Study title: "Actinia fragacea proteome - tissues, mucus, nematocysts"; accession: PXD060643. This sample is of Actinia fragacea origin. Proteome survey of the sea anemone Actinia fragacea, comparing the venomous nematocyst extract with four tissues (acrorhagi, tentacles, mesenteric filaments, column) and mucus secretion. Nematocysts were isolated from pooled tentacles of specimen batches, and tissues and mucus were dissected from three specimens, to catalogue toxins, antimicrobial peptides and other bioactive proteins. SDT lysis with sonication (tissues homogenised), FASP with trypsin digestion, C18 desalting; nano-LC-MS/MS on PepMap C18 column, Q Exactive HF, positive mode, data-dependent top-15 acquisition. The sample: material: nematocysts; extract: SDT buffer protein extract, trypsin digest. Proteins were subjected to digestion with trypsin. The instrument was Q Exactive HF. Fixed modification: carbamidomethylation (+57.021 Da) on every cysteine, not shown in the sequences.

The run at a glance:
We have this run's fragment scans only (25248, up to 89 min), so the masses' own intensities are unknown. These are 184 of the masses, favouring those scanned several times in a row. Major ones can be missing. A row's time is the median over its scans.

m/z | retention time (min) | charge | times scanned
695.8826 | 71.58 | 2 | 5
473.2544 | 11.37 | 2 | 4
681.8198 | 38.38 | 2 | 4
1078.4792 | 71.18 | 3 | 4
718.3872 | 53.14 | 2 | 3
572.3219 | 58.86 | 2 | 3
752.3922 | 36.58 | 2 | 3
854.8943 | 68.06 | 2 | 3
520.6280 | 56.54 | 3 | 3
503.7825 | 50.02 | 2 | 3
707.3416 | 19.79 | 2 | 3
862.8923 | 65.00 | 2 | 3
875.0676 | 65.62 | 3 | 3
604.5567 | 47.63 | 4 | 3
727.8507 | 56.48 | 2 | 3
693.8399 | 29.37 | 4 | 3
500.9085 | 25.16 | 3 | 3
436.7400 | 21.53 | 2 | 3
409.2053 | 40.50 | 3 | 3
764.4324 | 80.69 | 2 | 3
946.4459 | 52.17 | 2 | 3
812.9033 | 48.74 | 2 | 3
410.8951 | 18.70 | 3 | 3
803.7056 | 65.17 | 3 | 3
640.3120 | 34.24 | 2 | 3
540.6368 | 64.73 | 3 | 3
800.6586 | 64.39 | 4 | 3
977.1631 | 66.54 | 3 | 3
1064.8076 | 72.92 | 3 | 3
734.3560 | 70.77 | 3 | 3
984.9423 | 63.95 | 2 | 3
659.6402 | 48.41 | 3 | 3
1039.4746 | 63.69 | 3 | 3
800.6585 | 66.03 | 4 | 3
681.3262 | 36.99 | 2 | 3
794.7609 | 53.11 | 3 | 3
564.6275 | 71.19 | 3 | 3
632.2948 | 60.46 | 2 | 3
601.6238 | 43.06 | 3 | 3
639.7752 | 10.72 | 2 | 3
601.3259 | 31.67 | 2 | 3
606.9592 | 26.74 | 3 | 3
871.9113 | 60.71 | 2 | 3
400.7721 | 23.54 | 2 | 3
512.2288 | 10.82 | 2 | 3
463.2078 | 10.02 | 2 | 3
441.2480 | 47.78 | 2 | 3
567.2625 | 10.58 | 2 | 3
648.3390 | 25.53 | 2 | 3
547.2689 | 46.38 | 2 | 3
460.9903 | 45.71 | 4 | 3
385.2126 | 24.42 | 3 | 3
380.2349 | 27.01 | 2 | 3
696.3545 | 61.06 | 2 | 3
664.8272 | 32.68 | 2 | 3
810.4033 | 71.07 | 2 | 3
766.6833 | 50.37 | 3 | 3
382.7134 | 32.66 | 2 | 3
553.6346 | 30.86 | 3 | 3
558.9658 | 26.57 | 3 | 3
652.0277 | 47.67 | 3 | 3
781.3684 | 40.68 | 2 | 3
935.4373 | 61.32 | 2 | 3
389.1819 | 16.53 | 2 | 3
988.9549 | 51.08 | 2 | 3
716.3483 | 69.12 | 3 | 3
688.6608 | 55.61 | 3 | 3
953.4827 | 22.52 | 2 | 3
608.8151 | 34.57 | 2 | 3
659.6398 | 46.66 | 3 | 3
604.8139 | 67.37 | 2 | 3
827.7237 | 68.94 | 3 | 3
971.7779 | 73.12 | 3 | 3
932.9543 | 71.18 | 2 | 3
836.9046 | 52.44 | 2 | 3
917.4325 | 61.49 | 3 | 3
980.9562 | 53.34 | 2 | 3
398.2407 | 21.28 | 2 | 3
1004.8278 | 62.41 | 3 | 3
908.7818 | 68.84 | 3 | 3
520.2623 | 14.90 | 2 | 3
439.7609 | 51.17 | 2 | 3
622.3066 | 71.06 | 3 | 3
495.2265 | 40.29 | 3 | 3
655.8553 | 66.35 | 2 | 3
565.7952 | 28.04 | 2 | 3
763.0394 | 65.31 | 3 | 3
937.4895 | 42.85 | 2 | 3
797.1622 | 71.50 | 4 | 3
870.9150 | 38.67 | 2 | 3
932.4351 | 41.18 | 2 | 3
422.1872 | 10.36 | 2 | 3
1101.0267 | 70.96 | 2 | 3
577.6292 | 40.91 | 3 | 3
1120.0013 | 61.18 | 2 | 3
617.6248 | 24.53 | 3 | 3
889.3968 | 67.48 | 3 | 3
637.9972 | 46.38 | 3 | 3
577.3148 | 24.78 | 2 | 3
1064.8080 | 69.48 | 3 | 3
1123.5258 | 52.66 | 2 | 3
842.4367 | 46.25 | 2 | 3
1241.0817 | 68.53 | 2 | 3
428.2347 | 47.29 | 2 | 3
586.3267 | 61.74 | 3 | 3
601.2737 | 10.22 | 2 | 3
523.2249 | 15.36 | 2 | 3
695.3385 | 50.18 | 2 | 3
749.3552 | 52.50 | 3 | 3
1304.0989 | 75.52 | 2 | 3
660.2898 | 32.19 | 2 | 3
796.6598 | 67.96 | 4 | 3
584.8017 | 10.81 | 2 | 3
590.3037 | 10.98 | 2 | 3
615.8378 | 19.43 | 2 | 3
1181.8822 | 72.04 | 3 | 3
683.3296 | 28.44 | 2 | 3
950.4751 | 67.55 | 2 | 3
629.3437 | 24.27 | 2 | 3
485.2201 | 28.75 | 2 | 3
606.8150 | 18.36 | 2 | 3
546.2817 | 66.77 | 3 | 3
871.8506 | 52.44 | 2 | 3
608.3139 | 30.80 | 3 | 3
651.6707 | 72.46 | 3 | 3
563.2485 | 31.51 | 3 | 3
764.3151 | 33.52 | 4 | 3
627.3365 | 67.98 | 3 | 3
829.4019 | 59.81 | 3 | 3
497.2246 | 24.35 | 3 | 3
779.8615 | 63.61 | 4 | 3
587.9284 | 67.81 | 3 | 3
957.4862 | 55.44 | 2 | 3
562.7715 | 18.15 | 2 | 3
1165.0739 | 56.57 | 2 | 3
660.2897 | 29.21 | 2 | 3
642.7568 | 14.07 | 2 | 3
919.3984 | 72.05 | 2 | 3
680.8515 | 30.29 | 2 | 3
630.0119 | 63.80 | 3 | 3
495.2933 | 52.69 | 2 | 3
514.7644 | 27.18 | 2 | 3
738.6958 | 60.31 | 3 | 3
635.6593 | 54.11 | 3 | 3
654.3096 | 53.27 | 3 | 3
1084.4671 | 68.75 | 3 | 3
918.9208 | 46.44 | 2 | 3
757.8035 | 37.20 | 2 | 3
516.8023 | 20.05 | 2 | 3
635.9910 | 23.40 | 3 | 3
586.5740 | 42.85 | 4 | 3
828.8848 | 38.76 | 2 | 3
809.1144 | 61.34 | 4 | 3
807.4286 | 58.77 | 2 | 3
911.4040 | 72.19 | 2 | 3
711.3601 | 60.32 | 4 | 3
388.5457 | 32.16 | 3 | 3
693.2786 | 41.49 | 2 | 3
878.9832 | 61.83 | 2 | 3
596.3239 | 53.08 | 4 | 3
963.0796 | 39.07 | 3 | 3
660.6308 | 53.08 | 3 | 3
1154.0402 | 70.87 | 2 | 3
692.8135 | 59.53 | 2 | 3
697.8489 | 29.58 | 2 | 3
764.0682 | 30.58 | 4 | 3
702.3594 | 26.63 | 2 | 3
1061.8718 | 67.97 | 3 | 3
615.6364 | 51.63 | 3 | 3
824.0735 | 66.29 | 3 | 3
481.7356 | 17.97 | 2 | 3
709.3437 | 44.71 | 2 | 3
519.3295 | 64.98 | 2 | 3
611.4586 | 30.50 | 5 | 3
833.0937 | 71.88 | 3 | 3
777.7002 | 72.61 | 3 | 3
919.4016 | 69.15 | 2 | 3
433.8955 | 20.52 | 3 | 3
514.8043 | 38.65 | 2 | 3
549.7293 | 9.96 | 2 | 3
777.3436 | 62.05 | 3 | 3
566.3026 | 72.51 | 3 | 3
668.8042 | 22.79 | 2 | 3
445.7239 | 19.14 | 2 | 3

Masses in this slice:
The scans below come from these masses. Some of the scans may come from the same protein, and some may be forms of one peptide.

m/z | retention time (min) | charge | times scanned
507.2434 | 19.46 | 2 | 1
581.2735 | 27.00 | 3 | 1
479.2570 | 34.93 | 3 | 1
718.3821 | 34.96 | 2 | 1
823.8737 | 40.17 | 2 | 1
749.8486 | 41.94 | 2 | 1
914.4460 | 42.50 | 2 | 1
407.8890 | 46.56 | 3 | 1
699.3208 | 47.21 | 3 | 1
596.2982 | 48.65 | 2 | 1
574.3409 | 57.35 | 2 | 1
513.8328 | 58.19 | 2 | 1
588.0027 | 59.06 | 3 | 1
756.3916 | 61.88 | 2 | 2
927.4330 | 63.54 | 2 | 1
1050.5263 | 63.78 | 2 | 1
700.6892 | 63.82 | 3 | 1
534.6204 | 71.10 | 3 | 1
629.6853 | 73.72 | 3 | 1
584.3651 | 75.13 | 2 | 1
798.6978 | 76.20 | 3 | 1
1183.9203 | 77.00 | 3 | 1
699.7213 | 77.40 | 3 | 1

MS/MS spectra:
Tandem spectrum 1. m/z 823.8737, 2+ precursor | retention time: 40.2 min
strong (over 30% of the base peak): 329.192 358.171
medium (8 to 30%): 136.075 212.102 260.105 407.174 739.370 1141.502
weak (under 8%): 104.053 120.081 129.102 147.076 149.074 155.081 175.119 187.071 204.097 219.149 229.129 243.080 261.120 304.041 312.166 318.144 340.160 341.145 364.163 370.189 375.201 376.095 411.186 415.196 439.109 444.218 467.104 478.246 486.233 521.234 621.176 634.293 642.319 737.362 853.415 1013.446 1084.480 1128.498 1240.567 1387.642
Likeliest peptide: MQFVGACNPPTDPGR (prob. 99%)
Source protein: Dynein heavy chain, cytoplasmic (LOC116299720, A0A6P8I8B9, Actinia tenebrosa)
Peak labels: 104.05: immonium M | 120.08: immonium F | 155.08: internal PG | 175.12: y1 | 212.10: internal NP | 243.08: b2-NH3 | 260.11: b2 | 312.17: y3-NH3 | 329.19: y3 | 370.19: y7(2+) | 375.20: internal QFV | 407.17: b3 | 411.19: internal PPTD | 444.22: y4 | 642.32: y6 | 739.37: y7 | 853.42: y8 | 1013.45: y9 | 1084.48: y10 | 1141.50: y11 | 1240.57: y12 | 1387.64: y13

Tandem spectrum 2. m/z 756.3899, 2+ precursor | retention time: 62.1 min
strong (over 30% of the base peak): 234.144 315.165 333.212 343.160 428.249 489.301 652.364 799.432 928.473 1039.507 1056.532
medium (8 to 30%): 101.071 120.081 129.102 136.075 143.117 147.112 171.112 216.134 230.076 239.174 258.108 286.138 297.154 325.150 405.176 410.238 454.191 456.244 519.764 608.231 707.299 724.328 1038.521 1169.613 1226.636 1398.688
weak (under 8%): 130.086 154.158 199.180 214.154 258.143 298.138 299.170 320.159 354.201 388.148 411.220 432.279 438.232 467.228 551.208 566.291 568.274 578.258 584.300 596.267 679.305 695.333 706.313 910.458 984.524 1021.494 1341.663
Likeliest peptide: LGDGIQEFYGVVSK (prob. 99%)
Source protein: Dynein heavy chain, cytoplasmic (LOC116299720, A0A6P8I8B9, Actinia tenebrosa)
Peak labels: 101.07: immonium Q | 120.08: immonium F | 129.10: y1-H2O | 130.09: y1-NH3 | 136.08: immonium Y | 143.12: a2 | 147.11: y1 | 171.11: b2 | 216.13: y2-H2O | 230.08: internal GDG | 234.14: y2 | 258.11: internal QE | 258.14: a3 | 286.14: b3 | 299.17: internal GIQ | 315.17: a4 | 320.16: internal YGV | 325.15: b4-H2O | 333.21: y3 | 343.16: b4 | 405.18: internal QEF | 428.25: a5 | 432.28: y4 | 438.23: b5-H2O | 456.24: b5 | 467.23: internal FYGV | 489.30: y5 | 519.76: y9-H2O(2+) | 566.29: b6-H2O | 584.30: b6 | 652.36: y6 | 695.33: b7-H2O | 799.43: y7 | 910.46: y8-H2O | 928.47: y8 | 1038.52: y9-H2O | 1039.51: y9-NH3 | 1056.53: y9 | 1169.61: y10 | 1226.64: y11 | 1341.66: y12 | 1398.69: y13

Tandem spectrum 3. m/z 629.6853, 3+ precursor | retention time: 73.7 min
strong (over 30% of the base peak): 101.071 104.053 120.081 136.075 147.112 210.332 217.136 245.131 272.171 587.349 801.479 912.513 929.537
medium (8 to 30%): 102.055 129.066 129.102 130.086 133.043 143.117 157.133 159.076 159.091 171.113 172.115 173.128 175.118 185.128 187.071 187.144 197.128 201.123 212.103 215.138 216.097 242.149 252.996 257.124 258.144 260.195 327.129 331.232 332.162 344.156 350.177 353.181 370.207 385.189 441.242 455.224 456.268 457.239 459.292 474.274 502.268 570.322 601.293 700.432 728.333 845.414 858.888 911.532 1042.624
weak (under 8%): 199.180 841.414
Likeliest peptide: MLSAVSQQIQTIQQALK (prob. 99%)
Source protein: Dynein heavy chain, cytoplasmic (LOC116299720, A0A6P8I8B9, Actinia tenebrosa)
Peak labels: 101.07: immonium Q | 104.05: immonium M | 129.10: y1-H2O | 130.09: y1-NH3 | 143.12: internal AV-CO | 147.11: y1 | 157.13: internal AL-CO | 159.08: internal SA | 171.11: internal AV | 173.13: internal LS-CO | 185.13: internal AL | 187.14: internal TI-CO | 197.13: internal TI-H2O | 201.12: internal LS | 215.14: internal TI | 216.10: internal SQ | 217.14: a2 | 242.15: internal QI | 245.13: b2 | 257.12: internal QQ | 258.14: internal SAV | 260.20: y2 | 331.23: y3 | 332.16: b3 | 344.16: internal SQQ | 370.21: internal QQI | 385.19: b4-H2O | 441.24: internal IQQA | 456.27: y8-H2O(2+) | 457.24: internal SQQI | 459.29: y4 | 474.27: a5 | 502.27: b5 | 570.32: y5-NH3 | 587.35: y5 | 700.43: y6 | 801.48: y7 | 845.41: b8 | 911.53: y8-H2O | 912.51: y8-NH3 | 929.54: y8 | 1042.62: y9

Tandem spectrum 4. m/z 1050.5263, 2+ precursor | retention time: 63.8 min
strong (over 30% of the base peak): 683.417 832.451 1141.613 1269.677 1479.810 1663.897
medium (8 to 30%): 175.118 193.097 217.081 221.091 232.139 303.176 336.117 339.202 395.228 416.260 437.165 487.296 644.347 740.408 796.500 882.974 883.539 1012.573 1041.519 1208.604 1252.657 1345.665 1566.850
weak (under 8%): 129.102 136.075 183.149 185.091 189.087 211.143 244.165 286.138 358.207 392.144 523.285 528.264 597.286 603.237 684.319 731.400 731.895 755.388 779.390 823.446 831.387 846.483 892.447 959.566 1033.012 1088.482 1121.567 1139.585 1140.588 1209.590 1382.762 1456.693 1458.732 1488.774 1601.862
Likeliest peptide: AVDELNLHSYSNLPSWVR (prob. 90%)
Source protein: Dynein heavy chain, cytoplasmic (LOC116299720, A0A6P8I8B9, Actinia tenebrosa)
Peak labels: 136.08: immonium Y | 175.12: y1 | 286.14: b3 | 528.26: b5 | 644.35: y5 | 740.41: y6-NH3 | 755.39: b7 | 892.45: b8 | 1041.52: precursor-H2O(2+) | 1121.57: y9 | 1208.60: y10 | 1345.67: y11 | 1456.69: b13 | 1458.73: y12

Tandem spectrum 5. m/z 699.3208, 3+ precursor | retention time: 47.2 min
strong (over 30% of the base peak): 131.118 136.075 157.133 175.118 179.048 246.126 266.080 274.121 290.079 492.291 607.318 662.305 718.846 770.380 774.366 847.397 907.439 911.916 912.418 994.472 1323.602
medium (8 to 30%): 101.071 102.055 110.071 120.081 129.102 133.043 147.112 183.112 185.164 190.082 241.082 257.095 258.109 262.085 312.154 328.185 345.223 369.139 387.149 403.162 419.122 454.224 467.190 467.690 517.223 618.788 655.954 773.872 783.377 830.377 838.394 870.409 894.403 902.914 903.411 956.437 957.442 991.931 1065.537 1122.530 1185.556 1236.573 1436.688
Likeliest peptide: LCEEQLSNQSHYDFGLR (prob. 99%)
Source protein: Dynein heavy chain, cytoplasmic (LOC116299720, A0A6P8I8B9, Actinia tenebrosa)
Peak labels: 101.07: immonium Q | 102.06: immonium E | 110.07: immonium H | 120.08: immonium F | 133.04: immonium C(cam) | 136.08: immonium Y | 175.12: y1 | 246.13: a2 | 258.11: internal EQ | 262.09: internal CE-CO | 274.12: b2 | 290.08: internal CE | 345.22: y3 | 369.14: internal EEQ-H2O | 387.15: internal EEQ | 403.16: b3 | 419.12: internal CEE | 454.22: y7(2+) | 492.29: y4 | 607.32: y5 | 618.79: y10(2+) | 662.31: y11(2+) | 718.85: y12(2+) | 770.38: y6 | 773.87: y13-H2O(2+) | 774.37: y13-NH3(2+) | 838.39: y14-H2O(2+) | 847.40: y14(2+) | 902.91: y15-H2O(2+) | 903.41: y15-NH3(2+) | 907.44: y7 | 911.92: y15(2+) | 912.42: y15(2+) M+1 | 991.93: y16(2+) | 994.47: y8 | 1122.53: y9 | 1236.57: y10 | 1323.60: y11 | 1436.69: y12

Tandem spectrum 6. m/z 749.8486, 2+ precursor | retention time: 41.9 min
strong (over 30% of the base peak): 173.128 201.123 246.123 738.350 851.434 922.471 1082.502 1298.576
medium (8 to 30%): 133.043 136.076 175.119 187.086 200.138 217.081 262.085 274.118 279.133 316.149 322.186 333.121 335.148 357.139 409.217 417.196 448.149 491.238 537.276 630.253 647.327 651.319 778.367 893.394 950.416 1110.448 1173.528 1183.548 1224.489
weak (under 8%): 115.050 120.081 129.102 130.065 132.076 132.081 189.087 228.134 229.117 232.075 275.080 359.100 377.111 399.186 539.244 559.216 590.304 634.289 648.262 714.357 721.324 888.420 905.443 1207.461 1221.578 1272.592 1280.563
Likeliest peptide: SLDTCALSNQSFR (prob. 99%)
Source protein: Dynein heavy chain, cytoplasmic (LOC116299720, A0A6P8I8B9, Actinia tenebrosa)
Peak labels: 120.08: immonium F | 133.04: immonium C(cam) | 173.13: a2 | 175.12: y1 | 189.09: internal DT-CO | 201.12: b2 | 217.08: internal DT | 229.12: internal LD | 232.08: internal CA | 262.09: internal TC | 316.15: b3 | 322.19: y2 | 333.12: internal TCA | 359.10: internal DTC-H2O | 377.11: internal DTC | 399.19: b4-H2O | 409.22: y3 | 417.20: b4 | 448.15: internal DTCA | 537.28: y4 | 559.22: b5-H2O | 630.25: b6-H2O | 634.29: y5-NH3 | 648.26: b6 | 651.32: y5 | 721.32: y6-NH3 | 738.35: y6 | 851.43: y7 | 905.44: y8-NH3 | 922.47: y8 | 1082.50: y9 | 1183.55: y10 | 1280.56: y11-H2O | 1298.58: y11
Likely co-fragmented peptide: SWNCGDMGVGVCR, 2+, precursor 749.30. Ions: 274.12: b2 | 335.15: y2 | 491.24: y4 | 590.30: y5 | 647.33: y6 | 778.37: y7 | 893.39: y8 | 950.42: y9 | 1110.45: y10 | 1224.49: y11

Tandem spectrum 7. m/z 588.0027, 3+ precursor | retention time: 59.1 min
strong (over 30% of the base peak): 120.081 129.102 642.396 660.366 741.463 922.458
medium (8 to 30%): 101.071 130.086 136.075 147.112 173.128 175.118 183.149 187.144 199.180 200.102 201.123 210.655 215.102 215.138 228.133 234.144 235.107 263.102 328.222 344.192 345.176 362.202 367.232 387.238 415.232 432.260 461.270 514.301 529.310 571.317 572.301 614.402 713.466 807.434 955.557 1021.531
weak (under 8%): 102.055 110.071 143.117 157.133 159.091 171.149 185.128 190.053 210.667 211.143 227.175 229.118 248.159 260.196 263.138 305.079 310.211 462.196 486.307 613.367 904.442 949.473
Likeliest peptide: KVFGPIVVDFAQVQSK (prob. 99%)
Source protein: Dynein heavy chain, cytoplasmic (LOC116299720, A0A6P8I8B9, Actinia tenebrosa)
Peak labels: 101.07: immonium Q | 120.08: immonium F | 129.10: y1-H2O | 130.09: y1-NH3 | 147.11: y1 | 200.10: internal AQ | 211.14: b2-NH3 | 215.10: internal VD | 228.13: internal QV | 234.14: y2 | 235.11: internal DF-CO | 263.10: internal DF | 310.21: internal PIV | 344.19: y3-H2O | 345.18: y3-NH3 | 362.20: y3 | 367.23: internal GPIV | 415.23: b4-NH3 | 432.26: b4 | 461.27: y4 | 462.20: internal DFAQ | 529.31: b5 | 571.32: y5-H2O | 572.30: y5-NH3 | 614.40: a6 | 642.40: b6 | 660.37: y6 | 713.47: a7 | 741.46: b7 | 807.43: y7 | 904.44: y8-H2O | 922.46: y8 | 955.56: b9 | 1021.53: y9

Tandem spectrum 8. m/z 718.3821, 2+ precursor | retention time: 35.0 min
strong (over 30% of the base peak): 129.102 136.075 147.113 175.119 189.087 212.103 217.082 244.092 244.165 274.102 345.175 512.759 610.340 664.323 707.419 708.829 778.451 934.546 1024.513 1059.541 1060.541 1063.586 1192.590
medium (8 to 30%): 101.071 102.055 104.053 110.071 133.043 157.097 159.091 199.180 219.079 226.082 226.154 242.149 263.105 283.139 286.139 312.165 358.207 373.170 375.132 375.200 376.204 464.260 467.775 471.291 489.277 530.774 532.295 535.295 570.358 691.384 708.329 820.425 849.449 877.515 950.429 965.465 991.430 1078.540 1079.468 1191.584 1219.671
Likeliest peptide: SEGVEGVAHVLNPK (prob. 99%)
Source protein: Dynein heavy chain, cytoplasmic (LOC116299720, A0A6P8I8B9, Actinia tenebrosa)
Peak labels: 102.06: immonium E | 110.07: immonium H | 129.10: y1-H2O | 147.11: y1 | 157.10: internal GV | 189.09: a2 | 212.10: internal NP | 217.08: b2 | 226.15: y2-H2O | 244.17: y2 | 274.10: b3 | 286.14: internal EGV | 345.18: a4 | 358.21: y3 | 373.17: b4 | 464.26: internal HVLN | 467.78: y9(2+) | 471.29: y4 | 530.77: b11-H2O(2+) | 532.30: y10(2+) | 570.36: y5 | 610.34: y12(2+) | 707.42: y6 | 778.45: y7 | 877.52: y8 | 934.55: y9 | 965.47: b10 | 1060.54: b11-H2O | 1063.59: y10 | 1078.54: b11 | 1192.59: b12 | 1219.67: y12

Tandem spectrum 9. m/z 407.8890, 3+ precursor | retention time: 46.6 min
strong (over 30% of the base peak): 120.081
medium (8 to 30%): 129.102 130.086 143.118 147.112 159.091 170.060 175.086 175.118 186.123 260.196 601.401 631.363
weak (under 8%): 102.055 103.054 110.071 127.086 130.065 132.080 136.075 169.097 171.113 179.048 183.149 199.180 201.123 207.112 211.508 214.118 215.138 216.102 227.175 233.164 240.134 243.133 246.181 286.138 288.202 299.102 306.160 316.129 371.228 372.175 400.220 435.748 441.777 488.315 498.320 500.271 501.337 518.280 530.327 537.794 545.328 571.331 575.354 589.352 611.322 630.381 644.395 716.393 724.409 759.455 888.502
Likeliest peptide: FWEKIEELK (prob. 99%)
Source protein: Dynein heavy chain, cytoplasmic (LOC116299720, A0A6P8I8B9, Actinia tenebrosa)
Peak labels: 102.06: immonium E | 120.08: immonium F | 129.10: y1-H2O | 130.09: y1-NH3 | 147.11: y1 | 159.09: immonium W | 215.14: internal IE-CO | 243.13: internal IE | 260.20: y2 | 306.16: a2 | 316.13: internal WE | 371.23: y3-H2O | 372.18: internal IEE | 435.75: y7-H2O(2+) | 500.27: y4-H2O | 518.28: y4 | 537.79: y8(2+) | 631.36: y5 | 759.46: y6 | 888.50: y7

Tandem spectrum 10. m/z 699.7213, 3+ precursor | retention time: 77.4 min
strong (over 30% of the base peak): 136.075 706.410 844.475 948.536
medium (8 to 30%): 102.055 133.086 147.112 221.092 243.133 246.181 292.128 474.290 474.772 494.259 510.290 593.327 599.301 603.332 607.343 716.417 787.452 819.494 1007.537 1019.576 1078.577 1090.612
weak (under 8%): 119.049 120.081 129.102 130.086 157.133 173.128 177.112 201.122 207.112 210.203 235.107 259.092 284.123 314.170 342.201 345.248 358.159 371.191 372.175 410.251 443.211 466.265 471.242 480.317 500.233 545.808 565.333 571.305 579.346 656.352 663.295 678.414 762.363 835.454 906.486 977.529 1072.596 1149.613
Likeliest peptide: LPEGPIVLEAAYGAIEEVVK (prob. 95%)
Source protein: Dynein heavy chain, cytoplasmic (LOC116299720, A0A6P8I8B9, Actinia tenebrosa)
Peak labels: 102.06: immonium E | 129.10: y1-H2O | 130.09: y1-NH3 | 136.08: immonium Y | 147.11: y1 | 173.13: y3(2+) | 207.11: internal AY-CO | 221.09: internal YG | 235.11: internal AY | 243.13: internal LE | 246.18: y2 | 259.09: internal EE | 284.12: internal PEG | 292.13: internal AYG | 314.17: internal LEA | 342.20: internal VLE | 345.25: y3 | 358.16: internal EEV | 371.19: internal GAIE | 372.18: internal IEE | 443.21: internal AIEE | 466.27: a5 | 471.24: internal IEEV | 474.29: y4 | 494.26: b5 | 579.35: a6 | 593.33: internal PEGPIV | 603.33: y5 | 607.34: b6 | 678.41: a7 | 706.41: b7 | 716.42: y6 | 787.45: y7 | 819.49: b8 | 844.48: y8 | 948.54: b9 | 1007.54: y9 | 1019.58: b10 | 1072.60: b11-H2O | 1078.58: y10 | 1090.61: b11 | 1149.61: y11

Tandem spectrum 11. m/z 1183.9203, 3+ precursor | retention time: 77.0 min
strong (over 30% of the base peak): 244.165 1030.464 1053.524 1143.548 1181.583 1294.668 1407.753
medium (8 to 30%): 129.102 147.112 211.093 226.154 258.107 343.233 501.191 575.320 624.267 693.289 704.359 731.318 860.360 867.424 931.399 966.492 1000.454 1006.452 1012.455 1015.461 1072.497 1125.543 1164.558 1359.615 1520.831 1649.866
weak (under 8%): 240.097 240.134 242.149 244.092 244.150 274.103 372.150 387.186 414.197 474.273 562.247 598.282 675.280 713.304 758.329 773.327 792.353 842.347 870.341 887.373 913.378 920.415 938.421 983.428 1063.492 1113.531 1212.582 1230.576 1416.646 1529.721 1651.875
Likeliest peptide: unknown

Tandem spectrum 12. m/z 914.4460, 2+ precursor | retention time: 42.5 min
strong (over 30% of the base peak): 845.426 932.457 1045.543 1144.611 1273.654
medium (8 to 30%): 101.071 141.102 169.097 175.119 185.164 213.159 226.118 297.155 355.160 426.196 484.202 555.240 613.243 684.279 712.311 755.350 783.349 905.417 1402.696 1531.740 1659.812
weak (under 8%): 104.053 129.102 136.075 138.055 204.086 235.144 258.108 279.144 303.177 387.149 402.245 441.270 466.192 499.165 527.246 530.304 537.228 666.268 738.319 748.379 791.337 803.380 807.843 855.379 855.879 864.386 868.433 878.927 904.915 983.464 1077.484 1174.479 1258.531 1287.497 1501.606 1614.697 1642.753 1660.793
Likeliest peptide: APQEEEVLSPSMQVQR (prob. 99%)
Source protein: Dynein heavy chain, cytoplasmic (LOC116299720, A0A6P8I8B9, Actinia tenebrosa)
Peak labels: 101.07: immonium Q | 104.05: immonium M | 141.10: a2 | 169.10: b2 | 175.12: y1 | 185.16: internal VL-CO | 213.16: internal VL | 226.12: internal PQ | 258.11: internal QE | 279.14: b3-H2O | 297.16: b3 | 303.18: y2 | 355.16: internal PQE | 387.15: internal QEE | 402.25: y3 | 426.20: b4 | 484.20: internal PQEE | 527.25: a5 | 530.30: y4 | 537.23: b5-H2O | 555.24: b5 | 613.24: internal PQEEE | 666.27: b6-H2O | 684.28: b6 | 712.31: internal PQEEEV | 748.38: y6 | 755.35: a7 | 783.35: b7 | 845.43: y7 | 878.93: y15(2+) | 932.46: y8 | 983.46: b9 | 1045.54: y9 | 1144.61: y10 | 1273.65: y11 | 1402.70: y12 | 1531.74: y13

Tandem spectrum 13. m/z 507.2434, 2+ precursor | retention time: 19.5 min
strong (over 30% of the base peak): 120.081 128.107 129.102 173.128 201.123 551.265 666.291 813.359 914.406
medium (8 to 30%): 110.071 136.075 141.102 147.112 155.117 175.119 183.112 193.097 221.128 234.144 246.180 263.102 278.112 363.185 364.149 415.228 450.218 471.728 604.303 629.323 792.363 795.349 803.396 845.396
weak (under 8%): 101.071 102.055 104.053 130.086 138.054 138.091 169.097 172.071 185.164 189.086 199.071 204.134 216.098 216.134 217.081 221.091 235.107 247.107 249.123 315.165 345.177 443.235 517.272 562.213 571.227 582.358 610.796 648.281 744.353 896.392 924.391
Likeliest peptide: VTFDTSESK (prob. 99%)
Source protein: Dynein heavy chain, cytoplasmic (LOC116299720, A0A6P8I8B9, Actinia tenebrosa)
Peak labels: 102.06: immonium E | 120.08: immonium F | 129.10: y1-H2O | 130.09: y1-NH3 | 147.11: y1 | 173.13: a2 | 183.11: b2-H2O | 189.09: internal TS | 199.07: internal DT-H2O | 201.12: b2 | 216.13: y2-H2O | 217.08: internal DT | 221.13: internal TF-CO | 234.14: y2 | 235.11: internal FD-CO | 249.12: internal TF | 263.10: internal FD | 345.18: y3-H2O | 363.19: y3 | 364.15: internal TFD | 450.22: y4 | 551.27: y5 | 648.28: y6-H2O | 666.29: y6 | 795.35: y7-H2O | 813.36: y7 | 896.39: y8-H2O | 914.41: y8
Likely co-fragmented peptide: GYGMSAEAAR, 2+, precursor 506.73. Ions: 175.12: y1 | 221.09: b2 | 278.11: b3 | 517.27: y5 | 604.30: y6 | 792.36: y8

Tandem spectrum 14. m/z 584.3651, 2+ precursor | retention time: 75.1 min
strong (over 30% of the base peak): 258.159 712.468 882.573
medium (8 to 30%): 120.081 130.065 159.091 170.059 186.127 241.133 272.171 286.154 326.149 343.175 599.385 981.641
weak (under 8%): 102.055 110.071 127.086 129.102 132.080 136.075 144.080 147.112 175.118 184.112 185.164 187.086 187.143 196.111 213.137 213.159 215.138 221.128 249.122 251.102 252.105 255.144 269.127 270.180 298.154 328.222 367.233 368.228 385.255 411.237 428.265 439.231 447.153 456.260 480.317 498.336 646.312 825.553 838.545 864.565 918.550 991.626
Likeliest peptide: WVGIITLLPR (prob. 99%)
Source protein: Dynein heavy chain, cytoplasmic (LOC116299720, A0A6P8I8B9, Actinia tenebrosa)
Peak labels: 159.09: immonium W | 175.12: y1 | 187.14: internal IT-CO | 215.14: internal IT | 255.14: y2-NH3 | 258.16: a2 | 270.18: internal VGI | 272.17: y2 | 286.15: b2 | 328.22: internal IIT | 343.18: b3 | 368.23: y3-NH3 | 385.26: y3 | 428.27: a4 | 456.26: b4 | 498.34: y4 | 599.39: y5 | 712.47: y6 | 825.55: y7 | 864.57: y8-H2O | 882.57: y8 | 981.64: y9

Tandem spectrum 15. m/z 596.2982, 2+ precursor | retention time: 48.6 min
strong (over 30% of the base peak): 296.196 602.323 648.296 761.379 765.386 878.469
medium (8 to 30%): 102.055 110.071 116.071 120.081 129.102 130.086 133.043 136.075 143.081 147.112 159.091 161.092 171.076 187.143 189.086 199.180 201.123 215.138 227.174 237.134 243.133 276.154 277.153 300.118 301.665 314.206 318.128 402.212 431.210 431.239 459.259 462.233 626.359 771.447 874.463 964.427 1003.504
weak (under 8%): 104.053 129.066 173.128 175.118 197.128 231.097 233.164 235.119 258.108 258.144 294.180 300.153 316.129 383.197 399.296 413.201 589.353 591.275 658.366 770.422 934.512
Likeliest peptide: STELLGEWEK (prob. 99%)
Source protein: Dynein heavy chain, cytoplasmic (LOC116299720, A0A6P8I8B9, Actinia tenebrosa)
Peak labels: 102.06: immonium E | 129.10: y1-H2O | 130.09: y1-NH3 | 147.11: y1 | 159.09: immonium W | 161.09: a2 | 171.08: b2-H2O | 189.09: b2 | 258.14: y2-H2O | 276.15: y2 | 300.12: b3-H2O | 300.15: internal LGE | 318.13: b3 | 413.20: b4-H2O | 431.21: b4 | 462.23: y3 | 591.28: y4 | 648.30: y5 | 761.38: y6 | 874.46: y7 | 1003.50: y8
Likely co-fragmented peptide: LSILYPATTGR, 2+, precursor 596.34. Ions: 175.12: y1 | 201.12: b2 | 314.21: b3 | 602.32: y6 | 765.39: y7 | 878.47: y8

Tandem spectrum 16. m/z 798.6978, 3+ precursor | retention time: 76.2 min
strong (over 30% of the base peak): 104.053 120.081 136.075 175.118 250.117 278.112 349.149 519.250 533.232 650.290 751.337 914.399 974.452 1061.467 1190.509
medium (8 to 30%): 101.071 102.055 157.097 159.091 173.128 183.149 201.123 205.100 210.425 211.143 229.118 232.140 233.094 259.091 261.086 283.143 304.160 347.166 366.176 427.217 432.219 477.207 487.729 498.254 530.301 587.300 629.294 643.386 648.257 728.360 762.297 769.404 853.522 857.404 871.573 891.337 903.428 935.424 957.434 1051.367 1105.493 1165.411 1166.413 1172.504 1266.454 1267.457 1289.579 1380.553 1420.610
Likeliest peptide: NYAQPLTDAMVEFYTMSQER (prob. 99%)
Source protein: Dynein heavy chain, cytoplasmic (LOC116299720, A0A6P8I8B9, Actinia tenebrosa)
Peak labels: 101.07: immonium Q | 102.06: immonium E | 104.05: immonium M | 120.08: immonium F | 136.08: immonium Y | 175.12: y1 | 183.15: internal PL-CO | 201.12: internal VE-CO | 205.10: internal TM-CO | 211.14: internal PL | 229.12: internal VE | 233.09: internal TM | 250.12: a2 | 261.09: b2-NH3 | 278.11: b2 | 304.16: y2 | 349.15: b3 | 427.22: internal PLTD | 432.22: y3 | 477.21: b4 | 498.25: internal PLTDA | 519.25: y4 | 629.29: internal PLTDAM | 650.29: y5 | 751.34: y6 | 914.40: y7 | 957.43: b9-NH3 | 974.45: b9 | 1061.47: y8 | 1105.49: b10 | 1172.50: y9-H2O | 1190.51: y9 | 1289.58: y10 | 1420.61: y11

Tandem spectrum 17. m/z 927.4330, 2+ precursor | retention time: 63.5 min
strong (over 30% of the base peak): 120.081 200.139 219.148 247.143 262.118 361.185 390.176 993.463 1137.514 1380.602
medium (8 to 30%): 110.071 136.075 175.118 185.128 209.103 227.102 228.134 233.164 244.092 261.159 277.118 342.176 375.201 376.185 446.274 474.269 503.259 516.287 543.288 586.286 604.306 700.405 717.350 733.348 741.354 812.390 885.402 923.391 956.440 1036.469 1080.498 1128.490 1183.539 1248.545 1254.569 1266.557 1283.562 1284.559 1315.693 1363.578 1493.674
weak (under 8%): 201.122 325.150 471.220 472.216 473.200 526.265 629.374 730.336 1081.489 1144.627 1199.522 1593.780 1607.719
Likeliest peptide: VFNLNEGSPYETLHAY (prob. 99%)
Source protein: Dynein heavy chain, cytoplasmic (LOC116299720, A0A6P8I8B9, Actinia tenebrosa)
Peak labels: 110.07: immonium H | 120.08: immonium F | 136.08: immonium Y | 200.14: internal NL-CO | 209.10: internal HA | 219.15: a2 | 228.13: internal NL | 244.09: internal NE | 247.14: b2 | 262.12: internal FN | 342.18: internal NLN | 361.19: b3 | 375.20: internal FNL | 390.18: y3 | 446.27: a4 | 471.22: internal NLNE | 474.27: b4 | 503.26: y4 | 604.31: y5 | 717.35: b6 | 733.35: y6 | 741.35: internal PYETLH | 993.46: y8 | 1080.50: y9 | 1137.51: y10 | 1248.55: y11-H2O | 1266.56: y11 | 1363.58: y12-NH3 | 1380.60: y12 | 1493.67: y13 | 1607.72: y14

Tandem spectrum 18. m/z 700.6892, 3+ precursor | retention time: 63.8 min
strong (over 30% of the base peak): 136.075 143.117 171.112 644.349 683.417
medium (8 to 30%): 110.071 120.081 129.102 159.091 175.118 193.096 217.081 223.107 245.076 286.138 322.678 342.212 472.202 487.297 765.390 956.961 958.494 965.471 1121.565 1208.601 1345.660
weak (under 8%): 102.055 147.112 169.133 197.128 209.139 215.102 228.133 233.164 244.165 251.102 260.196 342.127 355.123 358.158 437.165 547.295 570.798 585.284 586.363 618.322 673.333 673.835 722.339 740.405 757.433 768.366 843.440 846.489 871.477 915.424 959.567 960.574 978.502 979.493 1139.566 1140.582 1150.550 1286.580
The same neutral mass as scan 4, at another charge and at about the same time. Shared peaks include scan 4's b3, y1, y5, y9, y10 and y11.
Likeliest peptide: AVDELNLHSYSNLPSWVR (prob. 99%)
Source protein: Dynein heavy chain, cytoplasmic (LOC116299720, A0A6P8I8B9, Actinia tenebrosa)
Peak labels: 102.06: immonium E | 110.07: immonium H | 136.08: immonium Y | 143.12: a2 | 159.09: immonium W | 171.11: b2 | 175.12: y1 | 215.10: internal VD | 217.08: internal DE-CO | 223.11: internal SY-CO | 228.13: internal LN | 245.08: internal DE | 251.10: internal SY | 286.14: b3 | 322.68: y5(2+) | 358.16: internal DEL | 472.20: internal DELN | 547.30: y4 | 644.35: y5 | 673.33: y11(2+) | 673.84: y11(2+) M+1 | 740.41: y6-NH3 | 757.43: y6 | 843.44: y14(2+) | 871.48: y7 | 956.96: y16-NH3(2+) | 965.47: y16(2+) | 1121.57: y9 | 1208.60: y10 | 1345.66: y11

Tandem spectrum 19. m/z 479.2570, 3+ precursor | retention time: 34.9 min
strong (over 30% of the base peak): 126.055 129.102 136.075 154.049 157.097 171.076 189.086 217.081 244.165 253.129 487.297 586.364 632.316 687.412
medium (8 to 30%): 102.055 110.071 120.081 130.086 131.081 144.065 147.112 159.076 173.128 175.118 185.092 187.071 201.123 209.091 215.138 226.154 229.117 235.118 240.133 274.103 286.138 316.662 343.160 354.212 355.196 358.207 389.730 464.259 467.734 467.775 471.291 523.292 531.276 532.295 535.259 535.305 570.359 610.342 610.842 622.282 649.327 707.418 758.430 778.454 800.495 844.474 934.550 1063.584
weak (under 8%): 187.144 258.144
The same neutral mass as scan 8, at another charge and at about the same time. The peaks in common include that scan's y5, y6, y7, y9, y9(2+), y10, y10(2+) and y12(2+).
Likeliest peptide: SEGVEGVAHVLNPK (prob. 99%)
Source protein: Dynein heavy chain, cytoplasmic (LOC116299720, A0A6P8I8B9, Actinia tenebrosa)
Peak labels: 102.06: immonium E | 110.07: immonium H | 129.10: y1-H2O | 130.09: y1-NH3 | 147.11: y1 | 189.09: a2 | 217.08: b2 | 226.15: y2-H2O | 244.17: y2 | 274.10: b3 | 286.14: internal EGV | 343.16: internal GVEG | 354.21: y6(2+) | 358.21: y3 | 389.73: y7(2+) | 464.26: internal HVLN | 467.78: y9(2+) | 471.29: y4 | 523.29: y10-H2O(2+) | 532.30: y10(2+) | 570.36: y5 | 610.34: y12(2+) | 610.84: y12(2+) M+1 | 707.42: y6 | 778.45: y7 | 934.55: y9 | 1063.58: y10
Likely co-fragmented peptide: SALTVAQLR, 2+, precursor 479.79. Ions: 159.08: b2 | 175.12: y1 | 487.30: y4 | 586.36: y5 | 687.41: y6 | 800.50: y7

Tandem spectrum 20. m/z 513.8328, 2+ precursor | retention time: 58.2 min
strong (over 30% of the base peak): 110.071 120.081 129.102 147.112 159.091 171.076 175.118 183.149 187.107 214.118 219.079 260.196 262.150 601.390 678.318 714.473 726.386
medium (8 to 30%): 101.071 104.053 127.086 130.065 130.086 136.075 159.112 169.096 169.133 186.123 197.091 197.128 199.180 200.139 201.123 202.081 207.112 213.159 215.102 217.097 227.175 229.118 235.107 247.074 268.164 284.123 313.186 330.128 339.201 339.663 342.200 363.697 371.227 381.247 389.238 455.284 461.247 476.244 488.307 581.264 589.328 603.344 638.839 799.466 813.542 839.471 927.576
Likeliest peptide: VNVLIVELK (prob. 99%)
Source protein: Dynein heavy chain, cytoplasmic (LOC116299720, A0A6P8I8B9, Actinia tenebrosa)
Peak labels: 129.10: y1-H2O | 130.09: y1-NH3 | 147.11: y1 | 186.12: a2 | 197.09: b2-NH3 | 214.12: b2 | 260.20: y2 | 313.19: b3 | 342.20: internal IVE | 371.23: y3-H2O | 389.24: y3 | 455.28: internal LIVE | 488.31: y4 | 601.39: y5 | 714.47: y6 | 813.54: y7 | 927.58: y8
Likely co-fragmented peptide: DVDMDSVVSNLDKDGHLHIEATR, 5+, precursor 514.05. Ions: 175.12: y1 | 215.10: b2 | 330.13: b3 | 476.24: y4 | 589.33: y5 | 726.39: y6 | 839.47: y7

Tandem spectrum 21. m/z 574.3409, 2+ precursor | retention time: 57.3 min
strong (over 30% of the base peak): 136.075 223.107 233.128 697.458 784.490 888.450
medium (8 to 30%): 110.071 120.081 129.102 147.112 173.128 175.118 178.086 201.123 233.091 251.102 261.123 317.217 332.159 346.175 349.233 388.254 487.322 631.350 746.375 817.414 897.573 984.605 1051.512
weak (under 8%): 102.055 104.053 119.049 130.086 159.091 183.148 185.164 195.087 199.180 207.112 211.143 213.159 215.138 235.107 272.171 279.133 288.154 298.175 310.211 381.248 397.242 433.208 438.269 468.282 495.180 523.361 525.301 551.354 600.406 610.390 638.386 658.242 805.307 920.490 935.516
Likeliest peptide: YSISPLVAGLK (prob. 99%)
Source protein: Dynein heavy chain, cytoplasmic (LOC116299720, A0A6P8I8B9, Actinia tenebrosa)
Peak labels: 129.10: y1-H2O | 130.09: y1-NH3 | 136.08: immonium Y | 147.11: y1 | 173.13: internal SI-CO | 183.15: internal PL-CO | 185.16: internal LV-CO | 201.12: internal SI | 211.14: internal PL | 213.16: internal LV | 223.11: a2 | 233.09: b2-H2O | 251.10: b2 | 288.15: internal SIS | 298.18: internal ISP | 310.21: internal PLV | 317.22: y3 | 346.18: b3-H2O | 349.23: y7(2+) | 381.25: internal PLVA | 388.25: y4 | 397.24: internal SPLV | 433.21: b4-H2O | 438.27: internal PLVAG | 487.32: y5 | 551.35: internal PLVAGL | 600.41: y6 | 697.46: y7 | 784.49: y8 | 897.57: y9 | 984.61: y10

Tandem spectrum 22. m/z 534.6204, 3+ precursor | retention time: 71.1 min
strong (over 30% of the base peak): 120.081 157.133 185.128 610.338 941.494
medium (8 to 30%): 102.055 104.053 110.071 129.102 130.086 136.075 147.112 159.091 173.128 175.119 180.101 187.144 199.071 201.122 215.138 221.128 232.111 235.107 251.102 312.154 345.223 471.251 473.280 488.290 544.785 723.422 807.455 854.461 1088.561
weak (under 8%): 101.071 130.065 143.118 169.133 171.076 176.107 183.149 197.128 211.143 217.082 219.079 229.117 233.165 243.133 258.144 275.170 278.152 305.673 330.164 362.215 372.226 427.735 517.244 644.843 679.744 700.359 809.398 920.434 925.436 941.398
Likeliest peptide: ALESLFSMLHQGIR (prob. 99%)
Source protein: Dynein heavy chain, cytoplasmic (LOC116299720, A0A6P8I8B9, Actinia tenebrosa)
Peak labels: 101.07: immonium Q | 102.06: immonium E | 104.05: immonium M | 110.07: immonium H | 120.08: immonium F | 157.13: a2 | 173.13: internal SL-CO | 175.12: y1 | 185.13: b2 | 199.07: internal ES-H2O | 201.12: internal SL | 215.14: internal LE-CO | 217.08: internal ES | 219.08: internal SM | 235.11: internal FS | 243.13: internal LE | 305.67: y5(2+) | 312.15: internal LES-H2O | 330.16: internal LES | 345.22: y3 | 362.22: y6(2+) | 427.74: y7(2+) | 471.25: y8(2+) | 473.28: y4 | 544.79: y9(2+) | 610.34: y5 | 644.84: y11(2+) | 700.36: y12-H2O(2+) | 723.42: y6 | 854.46: y7 | 941.49: y8 | 1088.56: y9

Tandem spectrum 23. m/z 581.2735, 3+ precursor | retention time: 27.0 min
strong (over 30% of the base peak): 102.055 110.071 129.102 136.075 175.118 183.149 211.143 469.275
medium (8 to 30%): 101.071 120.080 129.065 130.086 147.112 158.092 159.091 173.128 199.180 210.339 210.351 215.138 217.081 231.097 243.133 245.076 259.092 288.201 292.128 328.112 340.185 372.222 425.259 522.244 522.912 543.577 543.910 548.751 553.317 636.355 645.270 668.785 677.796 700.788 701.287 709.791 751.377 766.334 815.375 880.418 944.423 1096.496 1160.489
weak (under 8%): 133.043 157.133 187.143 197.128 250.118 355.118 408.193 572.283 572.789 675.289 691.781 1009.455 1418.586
Likeliest peptide: IPIEESEEDM[Oxidation]QHIR (prob. 99%)
Source protein: Dynein heavy chain, cytoplasmic (LOC116299720, A0A6P8I8B9, Actinia tenebrosa)
Peak labels: 101.07: immonium Q | 102.06: immonium E | 110.07: immonium H | 158.09: y1-NH3 | 175.12: y1 | 183.15: a2 | 211.14: b2 | 288.20: y2 | 340.19: internal PIE | 408.19: y6(2+) | 425.26: y3 | 543.58: y13(3+) | 553.32: y4 | 636.36: y5-CH4SO | 645.27: y10(2+) | 677.80: y11-CH4SO(2+) | 700.79: y11-H2O(2+) | 701.29: y11-NH3(2+) | 709.79: y11(2+) | 751.38: y6-CH4SO | 766.33: y12(2+) | 815.38: y6 | 880.42: y7-CH4SO | 944.42: y7 | 1096.50: y9-CH4SO | 1160.49: y9 | 1418.59: y11

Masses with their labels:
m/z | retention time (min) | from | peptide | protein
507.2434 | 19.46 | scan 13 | VTFDTSESK | Dynein heavy chain, cytoplasmic (A0A6P8I8B9)
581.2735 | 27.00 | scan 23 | IPIEESEEDM[Oxidation]QHIR | Dynein heavy chain, cytoplasmic (A0A6P8I8B9)
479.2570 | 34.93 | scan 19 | SEGVEGVAHVLNPK | Dynein heavy chain, cytoplasmic (A0A6P8I8B9)
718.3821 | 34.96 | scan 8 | SEGVEGVAHVLNPK | Dynein heavy chain, cytoplasmic (A0A6P8I8B9)
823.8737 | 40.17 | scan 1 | MQFVGACNPPTDPGR | Dynein heavy chain, cytoplasmic (A0A6P8I8B9)
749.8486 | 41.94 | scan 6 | SLDTCALSNQSFR | Dynein heavy chain, cytoplasmic (A0A6P8I8B9)
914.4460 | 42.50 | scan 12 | APQEEEVLSPSMQVQR | Dynein heavy chain, cytoplasmic (A0A6P8I8B9)
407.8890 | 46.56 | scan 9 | FWEKIEELK | Dynein heavy chain, cytoplasmic (A0A6P8I8B9)
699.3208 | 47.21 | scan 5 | LCEEQLSNQSHYDFGLR | Dynein heavy chain, cytoplasmic (A0A6P8I8B9)
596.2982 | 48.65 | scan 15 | STELLGEWEK | Dynein heavy chain, cytoplasmic (A0A6P8I8B9)
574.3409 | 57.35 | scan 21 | YSISPLVAGLK | Dynein heavy chain, cytoplasmic (A0A6P8I8B9)
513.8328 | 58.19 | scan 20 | VNVLIVELK | Dynein heavy chain, cytoplasmic (A0A6P8I8B9)
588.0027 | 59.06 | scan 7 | KVFGPIVVDFAQVQSK | Dynein heavy chain, cytoplasmic (A0A6P8I8B9)
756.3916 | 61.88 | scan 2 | LGDGIQEFYGVVSK | Dynein heavy chain, cytoplasmic (A0A6P8I8B9)
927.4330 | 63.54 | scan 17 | VFNLNEGSPYETLHAY | Dynein heavy chain, cytoplasmic (A0A6P8I8B9)
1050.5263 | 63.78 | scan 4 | AVDELNLHSYSNLPSWVR | Dynein heavy chain, cytoplasmic (A0A6P8I8B9)
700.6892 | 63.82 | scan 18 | AVDELNLHSYSNLPSWVR | Dynein heavy chain, cytoplasmic (A0A6P8I8B9)
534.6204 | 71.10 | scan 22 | ALESLFSMLHQGIR | Dynein heavy chain, cytoplasmic (A0A6P8I8B9)
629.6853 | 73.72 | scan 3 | MLSAVSQQIQTIQQALK | Dynein heavy chain, cytoplasmic (A0A6P8I8B9)
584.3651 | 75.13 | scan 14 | WVGIITLLPR | Dynein heavy chain, cytoplasmic (A0A6P8I8B9)
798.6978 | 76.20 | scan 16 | NYAQPLTDAMVEFYTMSQER | Dynein heavy chain, cytoplasmic (A0A6P8I8B9)
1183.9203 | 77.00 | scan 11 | unknown | -
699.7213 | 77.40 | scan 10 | LPEGPIVLEAAYGAIEEVVK | Dynein heavy chain, cytoplasmic (A0A6P8I8B9)

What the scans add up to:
- Scans 1, 2, 3, 4, 5, 6, 7, 8, 9, 10, 12, 13, 14, 15, 16, 17, 18, 19, 20, 21, 22 and 23: 20 peptides of Dynein heavy chain, cytoplasmic (LOC116299720, A0A6P8I8B9, Actinia tenebrosa). These scans cover residues 136-151, 802-812, 866-878, 887-904, 991-1000, 1028-1047, 1093-1117, 1137-1150, 1256-1265, 1341-1349, 1398-1406, 1969-1985, 2072-2088, 2241-2254, 2382-2411, 2448-2461, 2700-2714 and 2758-2777 of its 4667 residues.